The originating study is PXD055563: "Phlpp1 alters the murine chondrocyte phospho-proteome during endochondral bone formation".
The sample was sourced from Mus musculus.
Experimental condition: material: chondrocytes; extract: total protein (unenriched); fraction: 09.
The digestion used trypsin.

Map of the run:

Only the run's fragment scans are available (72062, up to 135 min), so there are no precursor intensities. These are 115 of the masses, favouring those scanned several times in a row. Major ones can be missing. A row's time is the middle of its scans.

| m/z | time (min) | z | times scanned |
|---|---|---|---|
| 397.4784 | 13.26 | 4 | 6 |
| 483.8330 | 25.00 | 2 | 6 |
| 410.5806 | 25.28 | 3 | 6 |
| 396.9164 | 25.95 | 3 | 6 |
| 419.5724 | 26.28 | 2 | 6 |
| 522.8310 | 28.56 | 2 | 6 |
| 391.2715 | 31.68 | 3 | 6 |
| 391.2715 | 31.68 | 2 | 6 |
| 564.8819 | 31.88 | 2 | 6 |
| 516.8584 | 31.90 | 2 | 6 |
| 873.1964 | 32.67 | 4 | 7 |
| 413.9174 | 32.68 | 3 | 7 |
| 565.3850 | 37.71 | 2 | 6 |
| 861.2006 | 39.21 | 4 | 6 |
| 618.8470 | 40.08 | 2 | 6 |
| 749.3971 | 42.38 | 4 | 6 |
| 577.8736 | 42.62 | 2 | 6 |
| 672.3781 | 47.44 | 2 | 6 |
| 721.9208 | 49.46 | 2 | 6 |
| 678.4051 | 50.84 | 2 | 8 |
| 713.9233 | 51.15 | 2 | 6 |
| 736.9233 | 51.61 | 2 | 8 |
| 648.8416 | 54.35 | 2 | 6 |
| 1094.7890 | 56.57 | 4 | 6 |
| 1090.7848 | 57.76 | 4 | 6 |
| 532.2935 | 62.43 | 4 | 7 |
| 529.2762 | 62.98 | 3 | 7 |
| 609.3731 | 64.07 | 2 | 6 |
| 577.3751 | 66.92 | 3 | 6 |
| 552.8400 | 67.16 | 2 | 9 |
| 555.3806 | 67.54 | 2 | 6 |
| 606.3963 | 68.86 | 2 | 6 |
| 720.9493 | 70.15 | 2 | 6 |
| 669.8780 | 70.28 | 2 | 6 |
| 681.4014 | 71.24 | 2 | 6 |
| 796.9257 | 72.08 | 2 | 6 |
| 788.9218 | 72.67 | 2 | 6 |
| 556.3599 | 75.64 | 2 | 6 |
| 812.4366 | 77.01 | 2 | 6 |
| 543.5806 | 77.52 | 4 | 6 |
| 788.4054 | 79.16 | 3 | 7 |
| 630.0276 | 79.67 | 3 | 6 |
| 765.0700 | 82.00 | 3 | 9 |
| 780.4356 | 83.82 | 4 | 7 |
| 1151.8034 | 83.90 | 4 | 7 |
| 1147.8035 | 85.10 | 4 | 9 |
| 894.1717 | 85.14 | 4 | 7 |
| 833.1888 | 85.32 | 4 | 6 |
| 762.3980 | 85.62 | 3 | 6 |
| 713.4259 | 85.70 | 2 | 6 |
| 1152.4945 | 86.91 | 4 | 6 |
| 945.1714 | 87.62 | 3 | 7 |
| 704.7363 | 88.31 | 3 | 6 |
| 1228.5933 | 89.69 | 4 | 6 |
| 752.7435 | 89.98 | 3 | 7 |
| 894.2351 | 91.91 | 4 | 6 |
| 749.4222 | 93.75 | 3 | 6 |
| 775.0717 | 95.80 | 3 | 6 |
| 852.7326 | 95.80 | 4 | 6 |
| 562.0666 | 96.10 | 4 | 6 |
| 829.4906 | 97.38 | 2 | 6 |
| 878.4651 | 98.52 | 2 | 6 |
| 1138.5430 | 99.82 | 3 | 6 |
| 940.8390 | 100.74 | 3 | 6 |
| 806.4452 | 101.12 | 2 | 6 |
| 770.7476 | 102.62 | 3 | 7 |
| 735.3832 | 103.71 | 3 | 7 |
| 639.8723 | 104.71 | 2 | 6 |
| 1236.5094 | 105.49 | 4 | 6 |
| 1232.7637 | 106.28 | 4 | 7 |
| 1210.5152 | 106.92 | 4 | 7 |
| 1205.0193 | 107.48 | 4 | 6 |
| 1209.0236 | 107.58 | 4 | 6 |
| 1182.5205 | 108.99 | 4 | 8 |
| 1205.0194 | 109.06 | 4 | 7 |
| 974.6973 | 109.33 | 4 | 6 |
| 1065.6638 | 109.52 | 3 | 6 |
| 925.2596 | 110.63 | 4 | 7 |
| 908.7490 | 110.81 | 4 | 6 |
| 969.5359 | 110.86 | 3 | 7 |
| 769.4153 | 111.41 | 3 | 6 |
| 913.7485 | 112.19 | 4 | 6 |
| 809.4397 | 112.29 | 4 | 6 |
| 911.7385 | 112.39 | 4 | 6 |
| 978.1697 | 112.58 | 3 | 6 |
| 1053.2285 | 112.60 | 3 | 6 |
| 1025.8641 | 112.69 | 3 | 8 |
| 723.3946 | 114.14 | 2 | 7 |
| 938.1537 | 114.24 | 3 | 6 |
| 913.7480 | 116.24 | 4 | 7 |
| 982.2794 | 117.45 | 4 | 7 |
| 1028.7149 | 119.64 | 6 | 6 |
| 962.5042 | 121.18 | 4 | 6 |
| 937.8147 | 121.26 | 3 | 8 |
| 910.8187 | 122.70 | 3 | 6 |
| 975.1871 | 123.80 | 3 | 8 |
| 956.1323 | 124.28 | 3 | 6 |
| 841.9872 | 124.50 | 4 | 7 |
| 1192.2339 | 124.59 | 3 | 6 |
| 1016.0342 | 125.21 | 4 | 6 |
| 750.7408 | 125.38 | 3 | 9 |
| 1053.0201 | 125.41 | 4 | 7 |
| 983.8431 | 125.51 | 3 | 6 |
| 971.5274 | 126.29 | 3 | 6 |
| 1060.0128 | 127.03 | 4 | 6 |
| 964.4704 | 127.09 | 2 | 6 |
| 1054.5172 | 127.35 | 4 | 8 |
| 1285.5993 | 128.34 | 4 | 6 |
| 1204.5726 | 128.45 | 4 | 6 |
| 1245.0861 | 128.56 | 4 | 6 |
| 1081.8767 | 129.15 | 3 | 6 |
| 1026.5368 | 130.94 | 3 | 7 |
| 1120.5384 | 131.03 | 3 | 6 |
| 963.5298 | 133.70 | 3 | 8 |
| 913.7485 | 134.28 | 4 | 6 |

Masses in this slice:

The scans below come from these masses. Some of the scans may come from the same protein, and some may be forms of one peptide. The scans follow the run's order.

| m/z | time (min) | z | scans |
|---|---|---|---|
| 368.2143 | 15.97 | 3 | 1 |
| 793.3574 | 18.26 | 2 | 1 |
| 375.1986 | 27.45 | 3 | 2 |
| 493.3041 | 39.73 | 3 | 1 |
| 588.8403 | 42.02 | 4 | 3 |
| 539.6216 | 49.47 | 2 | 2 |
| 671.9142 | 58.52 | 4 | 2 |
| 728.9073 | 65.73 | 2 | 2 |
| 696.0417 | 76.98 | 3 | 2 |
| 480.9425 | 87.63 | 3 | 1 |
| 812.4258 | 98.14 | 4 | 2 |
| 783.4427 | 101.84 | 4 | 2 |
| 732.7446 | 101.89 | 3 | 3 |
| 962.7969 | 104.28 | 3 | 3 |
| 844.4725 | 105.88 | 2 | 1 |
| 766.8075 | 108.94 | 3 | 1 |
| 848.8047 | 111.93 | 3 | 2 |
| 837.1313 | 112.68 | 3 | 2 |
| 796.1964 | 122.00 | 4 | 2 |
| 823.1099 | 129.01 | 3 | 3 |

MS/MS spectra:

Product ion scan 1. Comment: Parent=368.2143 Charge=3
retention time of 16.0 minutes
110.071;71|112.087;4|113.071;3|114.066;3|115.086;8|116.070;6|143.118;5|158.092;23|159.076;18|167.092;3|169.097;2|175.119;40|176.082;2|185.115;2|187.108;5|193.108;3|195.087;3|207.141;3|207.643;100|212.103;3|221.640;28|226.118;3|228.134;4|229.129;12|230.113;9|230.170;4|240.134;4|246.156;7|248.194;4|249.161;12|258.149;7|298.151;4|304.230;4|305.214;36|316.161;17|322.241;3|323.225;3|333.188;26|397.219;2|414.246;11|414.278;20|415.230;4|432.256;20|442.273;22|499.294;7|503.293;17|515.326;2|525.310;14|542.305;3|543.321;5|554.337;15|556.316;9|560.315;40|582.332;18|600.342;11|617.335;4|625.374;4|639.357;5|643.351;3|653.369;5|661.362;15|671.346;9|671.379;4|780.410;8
What each peak is: [(110.07, "imm H"), (175.12, "y1"), (560.32, "y6"), (305.21, "tag ion"), (221.64, "b1^2+"), (333.19, "y3"), (158.09, "y1-17"), (442.27, "b1"), (414.28, "a1"), (432.26, "y4"), (582.33, "b3-18"), (159.08, "internal-TG"), (316.16, "y3-17"), (503.29, "y5"), (661.36, "y7"), (525.31, "b2-18"), (229.13, "y2-17"), (600.34, "b3"), (414.25, "y4-18"), (230.11, "internal-TGA"), (246.16, "y2"), (543.32, "b2"), (187.11, "internal-VS"), (653.37, "b4-18"), (112.09, "imm R-17"), (415.23, "y4-17"), (671.38, "b4"), (228.13, "internal-GAV"), (542.31, "y6-18"), (643.35, "y7-18"), (212.10, "internal-TGA-18"), (169.10, "internal-VS-18"), (515.33, "a2")]
Proposed sequence: (tmtpro)-HTGAVSAR (99%)
From: Cold shock domain-containing protein E1 (Csde1, Q91W50)

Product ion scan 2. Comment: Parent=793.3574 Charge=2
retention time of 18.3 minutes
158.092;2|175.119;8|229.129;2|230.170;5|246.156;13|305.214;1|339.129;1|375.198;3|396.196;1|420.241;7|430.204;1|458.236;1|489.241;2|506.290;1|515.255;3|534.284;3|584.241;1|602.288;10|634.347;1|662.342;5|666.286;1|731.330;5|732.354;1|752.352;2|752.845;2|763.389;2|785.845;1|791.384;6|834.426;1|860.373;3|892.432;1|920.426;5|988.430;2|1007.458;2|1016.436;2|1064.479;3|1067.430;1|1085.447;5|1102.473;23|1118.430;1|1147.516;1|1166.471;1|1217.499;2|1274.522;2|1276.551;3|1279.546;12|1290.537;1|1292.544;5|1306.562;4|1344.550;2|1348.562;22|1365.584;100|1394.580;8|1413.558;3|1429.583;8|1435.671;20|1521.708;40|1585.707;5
What each peak is: [(1102.47, "y10-64"), (246.16, "y2"), (602.29, "y6-64"), (175.12, "y1"), (1394.58, "b10-17"), (420.24, "b1"), (791.38, "b4"), (1585.71, "prec"), (731.33, "y7-64"), (662.34, "b3"), (920.43, "b5"), (375.20, "y3"), (1276.55, "b9-64"), (534.28, "b2"), (860.37, "y8-64"), (1064.48, "b7"), (515.26, "y5-64"), (158.09, "y1-17"), (988.43, "y9-64"), (229.13, "y2-17"), (1007.46, "b6"), (763.39, "a4"), (634.35, "a3"), (892.43, "a5"), (1147.52, "b8-64"), (305.21, "tag ion"), (666.29, "y6"), (1166.47, "y10"), (506.29, "a2"), (458.24, "y4-64")]
Proposed sequence: (tmtpro)-DNQEESGM(ox)EAR (99%)
From: CAAX prenyl protease 1 homolog (Zmpste24, Q80W54)

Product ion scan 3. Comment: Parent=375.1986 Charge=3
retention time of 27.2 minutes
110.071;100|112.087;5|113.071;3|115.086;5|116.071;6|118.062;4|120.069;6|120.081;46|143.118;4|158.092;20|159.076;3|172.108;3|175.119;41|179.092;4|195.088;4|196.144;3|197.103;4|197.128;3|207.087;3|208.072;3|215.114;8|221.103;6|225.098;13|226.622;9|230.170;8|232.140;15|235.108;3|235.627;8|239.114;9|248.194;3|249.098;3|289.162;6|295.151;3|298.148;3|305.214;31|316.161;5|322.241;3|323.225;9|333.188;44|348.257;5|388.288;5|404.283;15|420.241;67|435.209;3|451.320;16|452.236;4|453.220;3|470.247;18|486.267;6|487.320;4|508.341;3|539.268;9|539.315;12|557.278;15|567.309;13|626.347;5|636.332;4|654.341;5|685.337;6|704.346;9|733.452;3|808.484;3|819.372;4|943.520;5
What each peak is: [(110.07, "imm H"), (420.24, "b1"), (120.08, "imm F"), (333.19, "y3"), (175.12, "y1"), (305.21, "tag ion"), (158.09, "y1-17"), (470.25, "y4"), (557.28, "y5"), (232.14, "y2"), (225.10, "internal-SH"), (567.31, "b2"), (539.32, "a2"), (226.62, "y4-18^2+"), (239.11, "internal-HT"), (704.35, "y6"), (539.27, "y5-18"), (235.63, "y4^2+"), (215.11, "y2-17"), (221.10, "internal-HT-18"), (316.16, "y3-17"), (112.09, "imm R-17"), (626.35, "a3"), (654.34, "b3"), (452.24, "y4-18"), (197.10, "internal-SH-28"), (636.33, "b3-18"), (453.22, "y4-17"), (207.09, "internal-SH-18"), (235.11, "internal-FS"), (159.08, "internal-TG")]
Proposed sequence: (tmtpro)-DFSHTGR (99%)
From: DNA replication licensing factor MCM4 (Mcm4, P49717)

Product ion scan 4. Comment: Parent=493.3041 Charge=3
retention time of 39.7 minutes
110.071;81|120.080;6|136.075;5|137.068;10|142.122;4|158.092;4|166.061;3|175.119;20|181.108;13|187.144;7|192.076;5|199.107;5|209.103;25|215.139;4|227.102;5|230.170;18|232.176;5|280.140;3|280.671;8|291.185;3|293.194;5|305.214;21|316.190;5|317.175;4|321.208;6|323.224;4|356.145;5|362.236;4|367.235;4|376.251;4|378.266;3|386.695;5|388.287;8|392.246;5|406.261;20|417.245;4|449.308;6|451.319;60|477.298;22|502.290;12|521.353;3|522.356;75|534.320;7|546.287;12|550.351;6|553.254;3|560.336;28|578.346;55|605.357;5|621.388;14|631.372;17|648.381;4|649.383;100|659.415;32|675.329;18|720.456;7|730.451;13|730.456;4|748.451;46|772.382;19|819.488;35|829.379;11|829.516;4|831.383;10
What each peak is: none made
Proposed sequence: no peptide assigned

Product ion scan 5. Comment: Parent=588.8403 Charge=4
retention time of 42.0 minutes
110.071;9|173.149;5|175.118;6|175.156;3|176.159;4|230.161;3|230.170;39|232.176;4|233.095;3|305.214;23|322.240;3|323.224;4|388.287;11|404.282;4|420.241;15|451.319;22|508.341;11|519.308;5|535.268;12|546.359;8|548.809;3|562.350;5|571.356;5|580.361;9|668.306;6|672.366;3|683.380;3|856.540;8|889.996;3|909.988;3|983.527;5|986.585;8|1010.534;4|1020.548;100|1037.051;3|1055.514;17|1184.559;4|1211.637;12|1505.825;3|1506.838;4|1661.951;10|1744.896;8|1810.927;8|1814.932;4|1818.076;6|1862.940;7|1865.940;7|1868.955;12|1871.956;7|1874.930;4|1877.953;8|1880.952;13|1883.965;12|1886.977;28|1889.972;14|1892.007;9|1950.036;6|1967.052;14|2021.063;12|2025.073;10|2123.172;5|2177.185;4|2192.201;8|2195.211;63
What each peak is: [(305.21, "tag ion"), (451.32, "y1"), (420.24, "b1"), (535.27, "b2"), (1211.64, "b5"), (580.36, "y2"), (1818.08, "y7"), (562.35, "y2-18"), (571.36, "y4^2+"), (548.81, "b4^2+")]
Proposed sequence: (tmtpro)-DDK(tmtpro)EDEK(tmtpro)EK(tmtpro) (90%)
From: Probable ATP-dependent RNA helicase DDX46 (Ddx46, Q569Z5)

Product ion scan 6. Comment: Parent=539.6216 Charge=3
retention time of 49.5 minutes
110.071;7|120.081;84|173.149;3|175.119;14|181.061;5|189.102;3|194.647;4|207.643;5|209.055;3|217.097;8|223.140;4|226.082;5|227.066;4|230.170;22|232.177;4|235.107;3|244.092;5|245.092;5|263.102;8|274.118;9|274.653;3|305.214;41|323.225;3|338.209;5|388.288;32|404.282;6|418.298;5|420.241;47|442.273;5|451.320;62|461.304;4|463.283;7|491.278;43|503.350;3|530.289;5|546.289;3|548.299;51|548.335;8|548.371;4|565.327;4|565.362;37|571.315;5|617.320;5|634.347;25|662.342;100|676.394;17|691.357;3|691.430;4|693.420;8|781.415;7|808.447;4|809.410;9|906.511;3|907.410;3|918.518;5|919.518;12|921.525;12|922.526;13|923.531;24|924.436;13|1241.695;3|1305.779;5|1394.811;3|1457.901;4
What each peak is: [(662.34, "b4"), (120.08, "imm F"), (451.32, "y1"), (548.30, "b3"), (420.24, "b1"), (491.28, "b2"), (305.21, "tag ion"), (565.36, "y2"), (634.35, "a4"), (676.39, "y3-17"), (924.44, "b6"), (809.41, "b5"), (693.42, "y3"), (548.34, "y2-17"), (263.10, "internal-FD"), (781.42, "a5"), (463.28, "a2"), (530.29, "b3-18"), (244.09, "internal-DQ"), (808.45, "y4"), (235.11, "internal-FD-28"), (907.41, "b6-17")]
Proposed sequence: (tmtpro)-DAGNFDQNK(tmtpro) (99%)
From: Probable ATP-dependent RNA helicase DDX46 (Ddx46, Q569Z5)

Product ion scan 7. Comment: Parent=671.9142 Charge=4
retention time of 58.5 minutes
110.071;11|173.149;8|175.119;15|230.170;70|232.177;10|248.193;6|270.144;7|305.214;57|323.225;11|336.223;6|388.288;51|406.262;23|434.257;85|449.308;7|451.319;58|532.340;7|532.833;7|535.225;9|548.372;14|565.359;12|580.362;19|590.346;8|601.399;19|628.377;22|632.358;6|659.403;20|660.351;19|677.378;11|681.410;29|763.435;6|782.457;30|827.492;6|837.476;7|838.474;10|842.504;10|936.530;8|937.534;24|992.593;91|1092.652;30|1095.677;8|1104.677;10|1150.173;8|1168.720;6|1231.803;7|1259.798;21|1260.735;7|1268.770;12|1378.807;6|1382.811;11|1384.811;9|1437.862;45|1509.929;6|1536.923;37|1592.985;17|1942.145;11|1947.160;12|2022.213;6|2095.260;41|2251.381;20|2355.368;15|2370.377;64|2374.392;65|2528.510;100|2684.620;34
What each peak is: [(992.59, "y6"), (434.26, "b1"), (451.32, "y1"), (305.21, "tag ion"), (2684.62, "prec"), (782.46, "y4"), (1092.65, "b4"), (681.41, "y3"), (406.26, "a1"), (1259.80, "internal-PEK(tmtpro)PAK(tmtpro)"), (2251.38, "y12"), (659.40, "internal-PEK(tmtpro)"), (660.35, "b3"), (601.40, "internal-K(tmtpro)PA"), (580.36, "y2"), (1592.99, "y9"), (1260.74, "b6"), (827.49, "internal-PEK(tmtpro)PA"), (632.36, "a3")]
Proposed sequence: (tmtpro)-EPEK(tmtpro)PAK(tmtpro)PLTTEK(tmtpro) (99%)
From: Stromal membrane-associated protein 1 (Smap1, Q91VZ6)

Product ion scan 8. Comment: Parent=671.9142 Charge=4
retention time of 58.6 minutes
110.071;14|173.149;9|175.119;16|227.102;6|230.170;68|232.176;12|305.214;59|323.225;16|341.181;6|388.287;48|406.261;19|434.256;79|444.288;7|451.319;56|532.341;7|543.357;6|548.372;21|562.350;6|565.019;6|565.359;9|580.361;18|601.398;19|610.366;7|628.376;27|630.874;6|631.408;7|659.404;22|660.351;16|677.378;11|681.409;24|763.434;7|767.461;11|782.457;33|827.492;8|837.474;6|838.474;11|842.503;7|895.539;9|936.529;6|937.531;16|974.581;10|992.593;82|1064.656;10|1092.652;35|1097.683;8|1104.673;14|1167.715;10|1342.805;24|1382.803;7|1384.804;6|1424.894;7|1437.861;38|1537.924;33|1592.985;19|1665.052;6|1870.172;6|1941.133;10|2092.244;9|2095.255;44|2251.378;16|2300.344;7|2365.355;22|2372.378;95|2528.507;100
The same precursor as scan 7 and at about the same time. The peaks in common include that scan's b4, y1, y2, y3, y4, y6, y9 and y12.
What each peak is: [(992.59, "y6"), (434.26, "b1"), (305.21, "tag ion"), (451.32, "y1"), (1092.65, "b4"), (782.46, "y4"), (681.41, "y3"), (659.40, "internal-PEK(tmtpro)"), (1592.99, "y9"), (601.40, "internal-K(tmtpro)PA"), (406.26, "a1"), (580.36, "y2"), (660.35, "b3"), (2251.38, "y12"), (1064.66, "a4"), (974.58, "y6-18"), (565.36, "b7^3+ 13C"), (895.54, "y5"), (827.49, "internal-PEK(tmtpro)PA"), (1424.89, "y7"), (565.02, "b7^3+"), (562.35, "y2-18"), (630.87, "b6^2+")]
Proposed sequence: (tmtpro)-EPEK(tmtpro)PAK(tmtpro)PLTTEK(tmtpro) (99%)
From: Stromal membrane-associated protein 1 (Smap1, Q91VZ6)

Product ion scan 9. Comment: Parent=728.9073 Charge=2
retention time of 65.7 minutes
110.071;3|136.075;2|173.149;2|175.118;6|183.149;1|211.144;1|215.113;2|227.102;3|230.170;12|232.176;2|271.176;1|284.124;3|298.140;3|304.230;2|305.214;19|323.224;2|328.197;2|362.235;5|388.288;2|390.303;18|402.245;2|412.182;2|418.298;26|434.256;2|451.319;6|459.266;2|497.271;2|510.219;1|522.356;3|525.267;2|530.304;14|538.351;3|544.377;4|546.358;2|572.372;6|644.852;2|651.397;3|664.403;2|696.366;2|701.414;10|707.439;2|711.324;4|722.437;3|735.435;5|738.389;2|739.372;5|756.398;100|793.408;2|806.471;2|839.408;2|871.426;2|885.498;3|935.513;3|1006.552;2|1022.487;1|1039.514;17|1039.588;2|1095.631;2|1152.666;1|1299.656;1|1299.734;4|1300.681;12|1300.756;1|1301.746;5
What each peak is: [(756.40, "y8"), (418.30, "b1"), (305.21, "tag ion"), (390.30, "a1"), (1039.51, "y11"), (530.30, "y6"), (701.41, "b4"), (175.12, "y1"), (739.37, "y8-17"), (284.12, "internal-PAD"), (227.10, "internal-PE"), (298.14, "internal-PEA"), (738.39, "y8-18"), (412.18, "internal-PEAGG"), (871.43, "y9"), (525.27, "internal-PEAGGI"), (459.27, "y5"), (215.11, "y2-17"), (328.20, "y3-17"), (402.25, "y4"), (1022.49, "y11-17"), (510.22, "internal-PADPE")]
Proposed sequence: (tmtpro)-IPADPEAGGIGR (99%)
From: DDB1- and CUL4-associated factor 5 (Dcaf5, Q80T85)

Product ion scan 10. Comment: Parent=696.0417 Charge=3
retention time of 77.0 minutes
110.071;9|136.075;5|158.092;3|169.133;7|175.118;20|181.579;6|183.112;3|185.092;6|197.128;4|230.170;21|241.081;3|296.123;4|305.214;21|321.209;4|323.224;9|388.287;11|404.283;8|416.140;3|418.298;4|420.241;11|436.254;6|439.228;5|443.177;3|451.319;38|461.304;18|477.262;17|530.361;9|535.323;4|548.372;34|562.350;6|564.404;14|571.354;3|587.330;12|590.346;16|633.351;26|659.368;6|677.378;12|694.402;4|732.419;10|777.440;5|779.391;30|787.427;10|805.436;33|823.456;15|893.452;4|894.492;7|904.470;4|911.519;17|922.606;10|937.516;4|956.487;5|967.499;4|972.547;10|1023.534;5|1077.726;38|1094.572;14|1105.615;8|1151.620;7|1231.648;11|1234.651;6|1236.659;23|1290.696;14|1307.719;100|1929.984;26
What each peak is: [(1307.72, "y12"), (779.39, "b4"), (305.21, "tag ion"), (175.12, "y1"), (911.52, "y8"), (823.46, "y7-17"), (1094.57, "y10-17"), (1290.70, "y12-17"), (587.33, "y5"), (894.49, "y8-17"), (436.25, "b1"), (1023.53, "y9-17"), (535.32, "b2"), (158.09, "y1-17")]
Proposed sequence: (tmtpro)-MVEDPVAEAPRPFPAR (90%)
From: Alpha-L-iduronidase (Idua, P48441)

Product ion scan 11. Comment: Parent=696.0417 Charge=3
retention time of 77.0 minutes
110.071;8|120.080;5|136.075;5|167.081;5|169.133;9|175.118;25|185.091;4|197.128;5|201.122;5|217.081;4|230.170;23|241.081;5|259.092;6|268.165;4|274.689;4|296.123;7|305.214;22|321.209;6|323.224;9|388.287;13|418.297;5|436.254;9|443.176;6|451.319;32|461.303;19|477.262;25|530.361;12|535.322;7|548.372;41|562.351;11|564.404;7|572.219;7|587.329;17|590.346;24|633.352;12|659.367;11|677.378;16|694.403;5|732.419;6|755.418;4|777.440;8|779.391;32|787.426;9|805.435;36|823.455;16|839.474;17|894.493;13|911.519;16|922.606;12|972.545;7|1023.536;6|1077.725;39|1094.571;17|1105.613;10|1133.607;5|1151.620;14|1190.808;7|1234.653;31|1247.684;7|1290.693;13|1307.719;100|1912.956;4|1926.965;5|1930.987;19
Same precursor as scan 10 and at about the same time. Recurring here: that scan's b1, b2, b4, y1, y5, y8 and y12.
What each peak is: [(1307.72, "y12"), (779.39, "b4"), (175.12, "y1"), (305.21, "tag ion"), (587.33, "y5"), (1094.57, "y10-17"), (911.52, "y8"), (823.46, "y7-17"), (1290.69, "y12-17"), (894.49, "y8-17"), (436.25, "b1"), (535.32, "b2"), (1023.54, "y9-17"), (120.08, "imm F"), (268.17, "internal-PVA")]
Proposed sequence: (tmtpro)-MVEDPVAEAPRPFPAR (90%)
From: Alpha-L-iduronidase (Idua, P48441)

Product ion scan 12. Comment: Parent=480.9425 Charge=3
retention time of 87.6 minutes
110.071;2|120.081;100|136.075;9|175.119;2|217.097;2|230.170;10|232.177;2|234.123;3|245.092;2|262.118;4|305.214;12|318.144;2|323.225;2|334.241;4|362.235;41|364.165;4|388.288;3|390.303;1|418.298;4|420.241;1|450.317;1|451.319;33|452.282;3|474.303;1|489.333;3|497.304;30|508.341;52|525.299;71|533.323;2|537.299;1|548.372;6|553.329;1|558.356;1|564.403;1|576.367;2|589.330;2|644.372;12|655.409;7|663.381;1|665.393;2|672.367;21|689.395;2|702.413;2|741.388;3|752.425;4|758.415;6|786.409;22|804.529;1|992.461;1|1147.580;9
What each peak is: [(120.08, "imm F"), (525.30, "b2"), (508.34, "y2"), (362.24, "b1"), (451.32, "y1"), (497.30, "a2"), (786.41, "b4"), (672.37, "b3"), (305.21, "tag ion"), (644.37, "a3"), (136.08, "imm Y"), (655.41, "y3"), (758.42, "a4"), (334.24, "a1"), (752.43, "y4-17"), (262.12, "internal-FN"), (234.12, "internal-FN-28")]
Proposed sequence: (tmtpro)-GYFNFGK(tmtpro) (99%)
From: Transmembrane protein 87A (Tmem87a, Q8BXN9)

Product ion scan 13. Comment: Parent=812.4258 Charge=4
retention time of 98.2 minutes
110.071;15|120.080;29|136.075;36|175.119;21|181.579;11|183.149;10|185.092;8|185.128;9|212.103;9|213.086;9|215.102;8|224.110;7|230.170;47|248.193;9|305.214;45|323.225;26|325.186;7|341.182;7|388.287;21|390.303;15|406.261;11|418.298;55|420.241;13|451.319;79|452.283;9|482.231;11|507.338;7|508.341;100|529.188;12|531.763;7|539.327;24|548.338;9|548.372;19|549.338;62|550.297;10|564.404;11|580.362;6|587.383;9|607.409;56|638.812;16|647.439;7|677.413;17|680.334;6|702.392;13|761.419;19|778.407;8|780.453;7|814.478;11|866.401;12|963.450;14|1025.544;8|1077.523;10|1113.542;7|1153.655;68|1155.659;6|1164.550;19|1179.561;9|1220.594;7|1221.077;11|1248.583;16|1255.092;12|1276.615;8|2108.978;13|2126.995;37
What each peak is: [(508.34, "y2"), (451.32, "y1"), (549.34, "b2"), (607.41, "y3"), (418.30, "b1"), (305.21, "tag ion"), (2127.00, "b17"), (1164.55, "b8"), (761.42, "b4"), (390.30, "a1"), (2108.98, "b17-18"), (1255.09, "b21-18^2+"), (529.19, "internal-PDSND"), (1077.52, "b7"), (213.09, "internal-PD"), (215.10, "internal-VD"), (185.09, "internal-SP"), (1113.54, "b18^2+"), (1220.59, "b20^2+"), (680.33, "internal-PPAERE")]
Proposed sequence: (tmtpro)-IMPDSNDSPPAEREPGEVVDSLVGK(tmtpro) (90%)
From: Spindlin-1 (Spin1, Q61142)

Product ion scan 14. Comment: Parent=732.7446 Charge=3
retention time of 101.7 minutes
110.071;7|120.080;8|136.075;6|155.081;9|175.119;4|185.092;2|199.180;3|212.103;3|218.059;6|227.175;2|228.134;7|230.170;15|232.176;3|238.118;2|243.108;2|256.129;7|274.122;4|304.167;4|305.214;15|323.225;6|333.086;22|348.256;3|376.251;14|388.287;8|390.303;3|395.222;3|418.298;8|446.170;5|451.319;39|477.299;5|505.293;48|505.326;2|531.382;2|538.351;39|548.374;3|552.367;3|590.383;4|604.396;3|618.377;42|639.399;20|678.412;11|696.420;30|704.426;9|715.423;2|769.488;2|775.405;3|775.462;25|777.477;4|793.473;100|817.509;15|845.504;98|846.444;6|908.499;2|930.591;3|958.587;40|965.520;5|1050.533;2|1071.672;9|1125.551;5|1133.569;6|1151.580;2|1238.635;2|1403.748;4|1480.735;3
What each peak is: [(793.47, "y5"), (845.50, "b5"), (505.29, "b2"), (618.38, "b3"), (958.59, "b6"), (451.32, "y1"), (538.35, "y2"), (696.42, "y4"), (775.46, "y5-18"), (333.09, "internal-C(cam)GD"), (639.40, "y3"), (305.21, "tag ion"), (817.51, "a5"), (376.25, "b1"), (678.41, "y4-18"), (155.08, "internal-PG"), (1071.67, "b7"), (228.13, "internal-IN"), (256.13, "internal-PGT"), (218.06, "internal-C(cam)G"), (1125.55, "y8"), (965.52, "y7"), (446.17, "internal-LC(cam)GD"), (477.30, "a2"), (274.12, "internal-LC(cam)"), (590.38, "a3"), (1403.75, "b10"), (930.59, "a6"), (199.18, "internal-IL-28"), (348.26, "a1"), (238.12, "internal-PGT-18"), (1238.64, "y9"), (227.18, "internal-IL"), (908.50, "y6")]
Proposed sequence: (tmtpro)-AEINILLC(cam)GDPGTSK(tmtpro) (99%)
From: DNA replication licensing factor MCM4 (Mcm4, P49717)

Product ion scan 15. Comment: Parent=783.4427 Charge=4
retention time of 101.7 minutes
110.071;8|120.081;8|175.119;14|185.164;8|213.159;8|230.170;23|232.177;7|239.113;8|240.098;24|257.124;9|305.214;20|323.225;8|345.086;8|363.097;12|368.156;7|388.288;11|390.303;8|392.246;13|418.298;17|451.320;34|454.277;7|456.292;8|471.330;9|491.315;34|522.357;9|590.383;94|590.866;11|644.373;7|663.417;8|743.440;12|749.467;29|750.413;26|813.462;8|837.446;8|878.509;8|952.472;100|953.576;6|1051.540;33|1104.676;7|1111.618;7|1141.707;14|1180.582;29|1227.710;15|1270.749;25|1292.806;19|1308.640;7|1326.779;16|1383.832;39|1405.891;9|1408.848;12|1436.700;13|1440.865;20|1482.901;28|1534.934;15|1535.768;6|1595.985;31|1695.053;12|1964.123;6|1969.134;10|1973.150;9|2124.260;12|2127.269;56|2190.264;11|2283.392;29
What each peak is: [(952.47, "b6"), (590.38, "b3"), (1383.83, "y6"), (491.32, "b2"), (451.32, "y1"), (1051.54, "b7"), (1595.99, "y8"), (1180.58, "b8"), (1482.90, "y7"), (750.41, "b4"), (1270.75, "y5"), (305.21, "tag ion"), (1141.71, "y4"), (392.25, "b1"), (1436.70, "b10"), (363.10, "internal-C(cam)SD"), (1695.05, "y9"), (257.12, "internal-QQ"), (345.09, "internal-C(cam)SD-18"), (837.45, "b5"), (185.16, "internal-VI-28"), (213.16, "internal-VI"), (1308.64, "b9"), (1535.77, "b11")]
Proposed sequence: (tmtpro)-SVVC(cam)SDVEQQVIVIEEEK(tmtpro)K(tmtpro) (99%)
From: Probable ATP-dependent RNA helicase DDX46 (Ddx46, Q569Z5)

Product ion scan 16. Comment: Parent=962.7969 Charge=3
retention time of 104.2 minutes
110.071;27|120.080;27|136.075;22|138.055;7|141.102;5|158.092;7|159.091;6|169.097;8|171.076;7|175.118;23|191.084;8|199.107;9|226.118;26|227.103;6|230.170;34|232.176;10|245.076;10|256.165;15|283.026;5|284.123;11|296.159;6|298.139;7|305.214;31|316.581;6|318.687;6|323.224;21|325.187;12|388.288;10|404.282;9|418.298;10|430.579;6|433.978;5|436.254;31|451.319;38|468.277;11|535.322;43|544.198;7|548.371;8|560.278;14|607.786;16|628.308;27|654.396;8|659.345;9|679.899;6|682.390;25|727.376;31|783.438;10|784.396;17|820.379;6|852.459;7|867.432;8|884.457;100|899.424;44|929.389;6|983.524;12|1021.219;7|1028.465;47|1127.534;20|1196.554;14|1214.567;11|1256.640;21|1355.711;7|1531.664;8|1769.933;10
What each peak is: [(884.46, "y8"), (1028.47, "b6"), (899.42, "b5"), (305.21, "tag ion"), (727.38, "b3"), (628.31, "b2"), (226.12, "internal-PQ"), (175.12, "y1"), (136.08, "imm Y"), (1256.64, "y11"), (1127.53, "b7"), (784.40, "b4"), (560.28, "y5"), (1196.55, "b8-18"), (325.19, "internal-VPQ"), (983.52, "y9"), (468.28, "b1"), (1214.57, "b8"), (245.08, "internal-DE"), (659.35, "y6"), (1531.66, "b11"), (867.43, "y8-17"), (158.09, "y1-17"), (1355.71, "y12")]
Proposed sequence: (tmtpro)-YC(cam)VGDEVSMADVC(cam)LVPQVANAER (99%)
From: Maleylacetoacetate isomerase (Gstz1, Q9WVL0)

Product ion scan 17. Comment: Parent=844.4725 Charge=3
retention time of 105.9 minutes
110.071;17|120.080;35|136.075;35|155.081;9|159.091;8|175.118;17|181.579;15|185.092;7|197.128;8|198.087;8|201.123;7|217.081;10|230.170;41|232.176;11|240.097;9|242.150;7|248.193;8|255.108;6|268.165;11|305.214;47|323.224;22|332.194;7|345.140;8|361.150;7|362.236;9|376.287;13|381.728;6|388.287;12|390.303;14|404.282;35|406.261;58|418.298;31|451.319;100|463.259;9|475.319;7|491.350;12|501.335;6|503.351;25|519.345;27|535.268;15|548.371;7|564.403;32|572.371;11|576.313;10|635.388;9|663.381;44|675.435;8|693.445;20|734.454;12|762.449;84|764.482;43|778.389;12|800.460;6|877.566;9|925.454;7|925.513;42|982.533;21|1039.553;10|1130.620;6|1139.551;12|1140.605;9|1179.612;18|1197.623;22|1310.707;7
What each peak is: [(451.32, "y1"), (762.45, "b4"), (305.21, "tag ion"), (663.38, "b3"), (764.48, "y4"), (925.51, "b5"), (404.28, "b1"), (136.08, "imm Y"), (564.40, "y2"), (503.35, "b2"), (1197.62, "b9"), (982.53, "b6"), (693.45, "y3"), (1179.61, "b9-18"), (376.29, "a1"), (734.45, "a4"), (217.08, "internal-SE"), (1039.55, "b7"), (1140.61, "b8"), (635.39, "a3"), (877.57, "y5"), (675.44, "y3-18"), (345.14, "internal-SEQ"), (201.12, "internal-IS"), (242.15, "internal-QI"), (1310.71, "b10")]
Proposed sequence: (tmtpro)-VVC(cam)VYGGTGISEQIAELK(tmtpro) (99%)
From: Probable ATP-dependent RNA helicase DDX46 (Ddx46, Q569Z5)

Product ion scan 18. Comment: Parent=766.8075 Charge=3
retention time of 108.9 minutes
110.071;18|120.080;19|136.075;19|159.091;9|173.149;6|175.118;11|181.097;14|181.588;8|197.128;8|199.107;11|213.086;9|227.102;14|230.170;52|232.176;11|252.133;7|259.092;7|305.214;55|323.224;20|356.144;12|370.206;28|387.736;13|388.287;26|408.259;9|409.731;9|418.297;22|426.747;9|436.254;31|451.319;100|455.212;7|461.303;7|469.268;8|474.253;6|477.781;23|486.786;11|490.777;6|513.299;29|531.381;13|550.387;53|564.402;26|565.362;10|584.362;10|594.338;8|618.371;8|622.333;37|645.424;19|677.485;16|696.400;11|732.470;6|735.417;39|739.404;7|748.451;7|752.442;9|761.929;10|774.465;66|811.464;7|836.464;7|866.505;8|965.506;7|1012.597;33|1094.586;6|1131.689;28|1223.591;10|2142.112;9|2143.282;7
What each peak is: [(451.32, "y1"), (305.21, "tag ion"), (735.42, "b3"), (622.33, "b2"), (436.25, "b1"), (1131.69, "y7"), (564.40, "y2"), (677.49, "y3"), (356.14, "internal-PEE"), (584.36, "b4^2+"), (761.93, "b7^2+"), (408.26, "a1"), (159.09, "imm W"), (594.34, "a2"), (811.46, "b8^2+"), (455.21, "internal-PEEV"), (732.47, "internal-WLK(tmtpro)")]
Proposed sequence: (tmtpro)-MWLK(tmtpro)PEEVLLK(tmtpro) (99%)
From: TBC1 domain family member 8B (Tbc1d8b, A3KGB4) (or a close relative)
Probably mixed in: (tmtpro)-SETITEEELVGLMNK(tmtpro) [z=3] - y2 565.36, y3 696.40, b5 836.46, y5 866.51, b6 965.51, b8 1223.59

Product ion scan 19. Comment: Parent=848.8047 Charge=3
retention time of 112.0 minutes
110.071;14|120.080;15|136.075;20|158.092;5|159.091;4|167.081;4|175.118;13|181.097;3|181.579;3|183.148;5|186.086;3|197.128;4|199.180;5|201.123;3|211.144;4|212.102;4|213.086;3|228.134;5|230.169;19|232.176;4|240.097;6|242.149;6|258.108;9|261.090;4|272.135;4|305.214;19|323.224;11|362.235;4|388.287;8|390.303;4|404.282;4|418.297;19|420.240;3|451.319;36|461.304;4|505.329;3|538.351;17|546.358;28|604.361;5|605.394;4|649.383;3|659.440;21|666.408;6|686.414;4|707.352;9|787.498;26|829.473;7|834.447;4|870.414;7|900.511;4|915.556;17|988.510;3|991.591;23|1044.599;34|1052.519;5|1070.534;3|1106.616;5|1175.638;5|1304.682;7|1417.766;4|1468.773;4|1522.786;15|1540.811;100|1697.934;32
What each peak is: [(451.32, "y1"), (1044.60, "b6"), (546.36, "b2"), (787.50, "b4"), (659.44, "b3"), (136.08, "imm Y"), (305.21, "tag ion"), (418.30, "b1"), (538.35, "y2"), (915.56, "b5"), (258.11, "internal-QE"), (1304.68, "b8"), (829.47, "y4"), (242.15, "internal-QL"), (240.10, "internal-QE-18"), (666.41, "y3"), (1175.64, "b7"), (158.09, "internal-NA-28"), (228.13, "internal-LN"), (390.30, "a1"), (261.09, "internal-EM"), (1417.77, "b9"), (900.51, "y5"), (649.38, "y3-17"), (186.09, "internal-NA")]
Proposed sequence: (tmtpro)-LQLQQEMELLNAYQSK(tmtpro) (99%)
From: Serine/threonine-protein kinase TAO3 (Taok3, Q8BYC6)

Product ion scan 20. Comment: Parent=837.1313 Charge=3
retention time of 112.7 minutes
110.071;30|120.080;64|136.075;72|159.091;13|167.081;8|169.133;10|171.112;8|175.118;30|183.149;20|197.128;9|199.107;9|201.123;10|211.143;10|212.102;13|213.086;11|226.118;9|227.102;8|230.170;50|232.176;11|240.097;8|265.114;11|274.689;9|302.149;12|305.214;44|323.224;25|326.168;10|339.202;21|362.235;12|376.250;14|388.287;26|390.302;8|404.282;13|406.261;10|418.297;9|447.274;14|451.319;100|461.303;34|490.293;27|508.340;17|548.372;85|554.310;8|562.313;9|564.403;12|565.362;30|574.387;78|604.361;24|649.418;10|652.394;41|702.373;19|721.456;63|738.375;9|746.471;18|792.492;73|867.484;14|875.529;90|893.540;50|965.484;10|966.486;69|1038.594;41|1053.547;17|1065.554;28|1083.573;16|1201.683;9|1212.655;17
What each peak is: [(451.32, "y1"), (875.53, "b6-18"), (574.39, "b3"), (792.49, "b5"), (136.08, "imm Y"), (120.08, "imm F"), (721.46, "b4"), (893.54, "b6"), (305.21, "tag ion"), (1038.59, "b7-18"), (652.39, "y4"), (461.30, "b2"), (565.36, "y3"), (1212.66, "b9-18"), (508.34, "y2"), (1053.55, "y8"), (867.48, "y6"), (362.24, "b1"), (201.12, "internal-SL"), (171.11, "internal-IG")]
Proposed sequence: (tmtpro)-GVIFATYSSLIGESQSGGK(tmtpro) (99%)
From: Protein strawberry notch homolog 1 (Sbno1, Q689Z5)

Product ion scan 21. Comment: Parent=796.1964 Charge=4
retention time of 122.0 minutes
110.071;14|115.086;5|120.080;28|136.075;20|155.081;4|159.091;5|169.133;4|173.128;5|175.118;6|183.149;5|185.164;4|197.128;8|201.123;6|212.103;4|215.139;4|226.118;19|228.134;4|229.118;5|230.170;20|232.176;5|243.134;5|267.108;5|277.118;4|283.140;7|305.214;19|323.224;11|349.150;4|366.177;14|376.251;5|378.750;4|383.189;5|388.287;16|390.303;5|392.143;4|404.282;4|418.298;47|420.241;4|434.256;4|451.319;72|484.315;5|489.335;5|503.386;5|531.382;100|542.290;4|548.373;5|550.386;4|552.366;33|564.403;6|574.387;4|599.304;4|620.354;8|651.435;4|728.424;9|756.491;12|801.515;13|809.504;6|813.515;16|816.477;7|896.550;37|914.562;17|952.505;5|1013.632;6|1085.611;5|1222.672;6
What each peak is: [(531.38, "b2"), (451.32, "y1"), (418.30, "b1"), (896.55, "b6-18"), (552.37, "y2"), (120.08, "imm F"), (226.12, "internal-PQ"), (305.21, "tag ion"), (914.56, "b6"), (813.52, "b5"), (110.07, "imm H"), (756.49, "b4"), (283.14, "internal-PQG"), (201.12, "internal-TV"), (1222.67, "y8"), (1013.63, "b7"), (809.50, "y5"), (503.39, "a2"), (1085.61, "y7"), (243.13, "internal-IE"), (267.11, "internal-EH"), (390.30, "a1"), (173.13, "internal-TV-28"), (229.12, "internal-DI"), (277.12, "internal-FE"), (392.14, "internal-FED"), (651.44, "y3"), (215.14, "internal-IE-28")]
Proposed sequence: (tmtpro)-LLPQGTVIFEDISIEHFEGTVTK(tmtpro) (99%)
From: Cold shock domain-containing protein E1 (Csde1, Q91W50)

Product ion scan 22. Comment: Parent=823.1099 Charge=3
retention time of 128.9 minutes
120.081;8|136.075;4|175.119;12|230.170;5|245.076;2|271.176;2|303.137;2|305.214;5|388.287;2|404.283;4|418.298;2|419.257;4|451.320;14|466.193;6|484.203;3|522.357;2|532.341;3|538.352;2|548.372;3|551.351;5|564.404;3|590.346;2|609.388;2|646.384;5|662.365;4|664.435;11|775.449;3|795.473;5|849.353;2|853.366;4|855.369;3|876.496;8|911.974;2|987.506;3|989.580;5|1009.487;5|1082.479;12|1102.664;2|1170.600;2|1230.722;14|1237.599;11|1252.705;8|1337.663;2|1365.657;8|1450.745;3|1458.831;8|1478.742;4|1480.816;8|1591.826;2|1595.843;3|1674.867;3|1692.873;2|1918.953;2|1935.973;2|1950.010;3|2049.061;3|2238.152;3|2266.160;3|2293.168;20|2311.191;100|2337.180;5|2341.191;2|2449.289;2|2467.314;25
What each peak is: [(2467.31, "prec"), (1230.72, "y11"), (175.12, "y1"), (1237.60, "b8"), (876.50, "y8"), (1365.66, "b9"), (1458.83, "y13"), (646.38, "b3"), (989.58, "y9"), (305.21, "tag ion"), (1009.49, "b6"), (662.37, "y6"), (1478.74, "b10"), (419.26, "b1"), (2049.06, "y18"), (1950.01, "b15"), (1595.84, "y14"), (775.45, "y7"), (1674.87, "b12-18"), (532.34, "b2"), (1450.75, "a10"), (1591.83, "b11"), (1918.95, "y17-17"), (1102.66, "y10"), (271.18, "y2-17"), (1692.87, "b12"), (1935.97, "y17"), (1337.66, "a9")]
Proposed sequence: (tmtpro)-NLNPEDIDQLITISGMVIR with a sodium ion in place of a proton (+21.982 Da) (unlocalised) (90%)
From: DNA replication licensing factor MCM4 (Mcm4, P49717)

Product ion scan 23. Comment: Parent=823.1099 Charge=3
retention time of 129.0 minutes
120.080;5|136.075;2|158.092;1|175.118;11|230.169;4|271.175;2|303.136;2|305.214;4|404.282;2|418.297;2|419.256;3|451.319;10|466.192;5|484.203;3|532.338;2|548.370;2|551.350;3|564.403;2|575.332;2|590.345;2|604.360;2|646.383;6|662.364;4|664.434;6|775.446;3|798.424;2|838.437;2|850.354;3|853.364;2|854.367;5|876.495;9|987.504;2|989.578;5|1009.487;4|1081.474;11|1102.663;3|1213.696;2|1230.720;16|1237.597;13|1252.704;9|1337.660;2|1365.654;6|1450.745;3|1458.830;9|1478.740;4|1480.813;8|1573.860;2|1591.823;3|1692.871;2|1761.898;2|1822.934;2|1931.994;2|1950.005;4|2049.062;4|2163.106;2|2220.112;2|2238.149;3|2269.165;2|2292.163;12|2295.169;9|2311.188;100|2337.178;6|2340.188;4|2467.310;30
The same precursor as scan 22 and at about the same time. Recurring here: that scan's y6, y7, y8, y9, y10, y11, y13 and y18.
What each peak is: [(2467.31, "prec"), (1230.72, "y11"), (1237.60, "b8"), (175.12, "y1"), (1458.83, "y13"), (876.50, "y8"), (646.38, "b3"), (1365.65, "b9"), (989.58, "y9"), (1009.49, "b6"), (1478.74, "b10"), (662.36, "y6"), (1950.01, "b15"), (2049.06, "y18"), (305.21, "tag ion"), (1450.75, "a10"), (419.26, "b1"), (1591.82, "b11"), (775.45, "y7"), (1102.66, "y10"), (532.34, "b2"), (271.18, "y2-17"), (1692.87, "b12"), (1931.99, "b15-18"), (575.33, "y5"), (1337.66, "a9"), (2163.11, "b17-17"), (798.42, "y14^2+"), (1213.70, "y11-17"), (158.09, "y1-17")]
Proposed sequence: (tmtpro)-NLNPEDIDQLITISGMVIR + a sodium ion in place of a proton (+21.982 Da) (site open) (90%)
From: DNA replication licensing factor MCM4 (Mcm4, P49717)

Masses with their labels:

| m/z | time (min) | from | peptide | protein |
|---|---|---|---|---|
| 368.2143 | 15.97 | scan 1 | (tmtpro)-HTGAVSAR | Csde1 |
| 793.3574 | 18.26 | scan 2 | (tmtpro)-DNQEESGM(ox)EAR | Zmpste24 |
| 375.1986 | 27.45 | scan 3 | (tmtpro)-DFSHTGR | Mcm4 |
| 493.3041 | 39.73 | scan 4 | no label | - |
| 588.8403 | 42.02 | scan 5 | (tmtpro)-DDK(tmtpro)EDEK(tmtpro)EK(tmtpro) | Ddx46 |
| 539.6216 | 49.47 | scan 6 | (tmtpro)-DAGNFDQNK(tmtpro) | Ddx46 |
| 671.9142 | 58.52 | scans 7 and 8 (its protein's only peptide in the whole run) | (tmtpro)-EPEK(tmtpro)PAK(tmtpro)PLTTEK(tmtpro) | Smap1 (rests on one peptide) |
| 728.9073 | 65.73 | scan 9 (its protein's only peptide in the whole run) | (tmtpro)-IPADPEAGGIGR | Dcaf5 (rests on one peptide) |
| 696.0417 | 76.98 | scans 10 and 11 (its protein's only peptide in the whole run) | (tmtpro)-MVEDPVAEAPRPFPAR | Idua (rests on one peptide) |
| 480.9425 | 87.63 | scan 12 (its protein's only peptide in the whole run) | (tmtpro)-GYFNFGK(tmtpro) | Tmem87a (rests on one peptide) |
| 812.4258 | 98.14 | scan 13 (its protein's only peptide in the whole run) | (tmtpro)-IMPDSNDSPPAEREPGEVVDSLVGK(tmtpro) | Spin1 (rests on one peptide) |
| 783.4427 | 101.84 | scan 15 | (tmtpro)-SVVC(cam)SDVEQQVIVIEEEK(tmtpro)K(tmtpro) | Ddx46 |
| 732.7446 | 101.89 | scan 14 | (tmtpro)-AEINILLC(cam)GDPGTSK(tmtpro) | Mcm4 |
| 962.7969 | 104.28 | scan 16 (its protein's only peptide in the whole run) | (tmtpro)-YC(cam)VGDEVSMADVC(cam)LVPQVANAER | Gstz1 (rests on one peptide) |
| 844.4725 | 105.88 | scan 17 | (tmtpro)-VVC(cam)VYGGTGISEQIAELK(tmtpro) | Ddx46 |
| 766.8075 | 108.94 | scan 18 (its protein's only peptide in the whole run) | (tmtpro)-MWLK(tmtpro)PEEVLLK(tmtpro) | Tbc1d8b (or a close relative) (rests on one peptide) |
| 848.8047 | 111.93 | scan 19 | (tmtpro)-LQLQQEMELLNAYQSK(tmtpro) | Taok3 |
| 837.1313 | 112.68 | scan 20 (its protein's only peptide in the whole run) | (tmtpro)-GVIFATYSSLIGESQSGGK(tmtpro) | Sbno1 (rests on one peptide) |
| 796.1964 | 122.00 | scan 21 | (tmtpro)-LLPQGTVIFEDISIEHFEGTVTK(tmtpro) | Csde1 |
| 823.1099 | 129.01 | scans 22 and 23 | (tmtpro)-NLNPEDIDQLITISGMVIR with a sodium ion in place of a proton (+21.982 Da) (unlocalised) | Mcm4 |

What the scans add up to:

- Scans 1 and 21: 2 peptides of Cold shock domain-containing protein E1 (Csde1, Q91W50). These scans cover residues 167-174 and 247-269 of its 798 residues.
- Scans 3, 14, 22 and 23: 3 peptides of DNA replication licensing factor MCM4 (Mcm4, P49717). These scans cover residues 272-290, 490-496 and 501-515 of its 862 residues.
- Scans 5, 6, 15 and 17: 4 peptides of Probable ATP-dependent RNA helicase DDX46 (Ddx46, Q569Z5). These scans cover residues 138-155, 476-493 and 587-605 of its 1032 residues.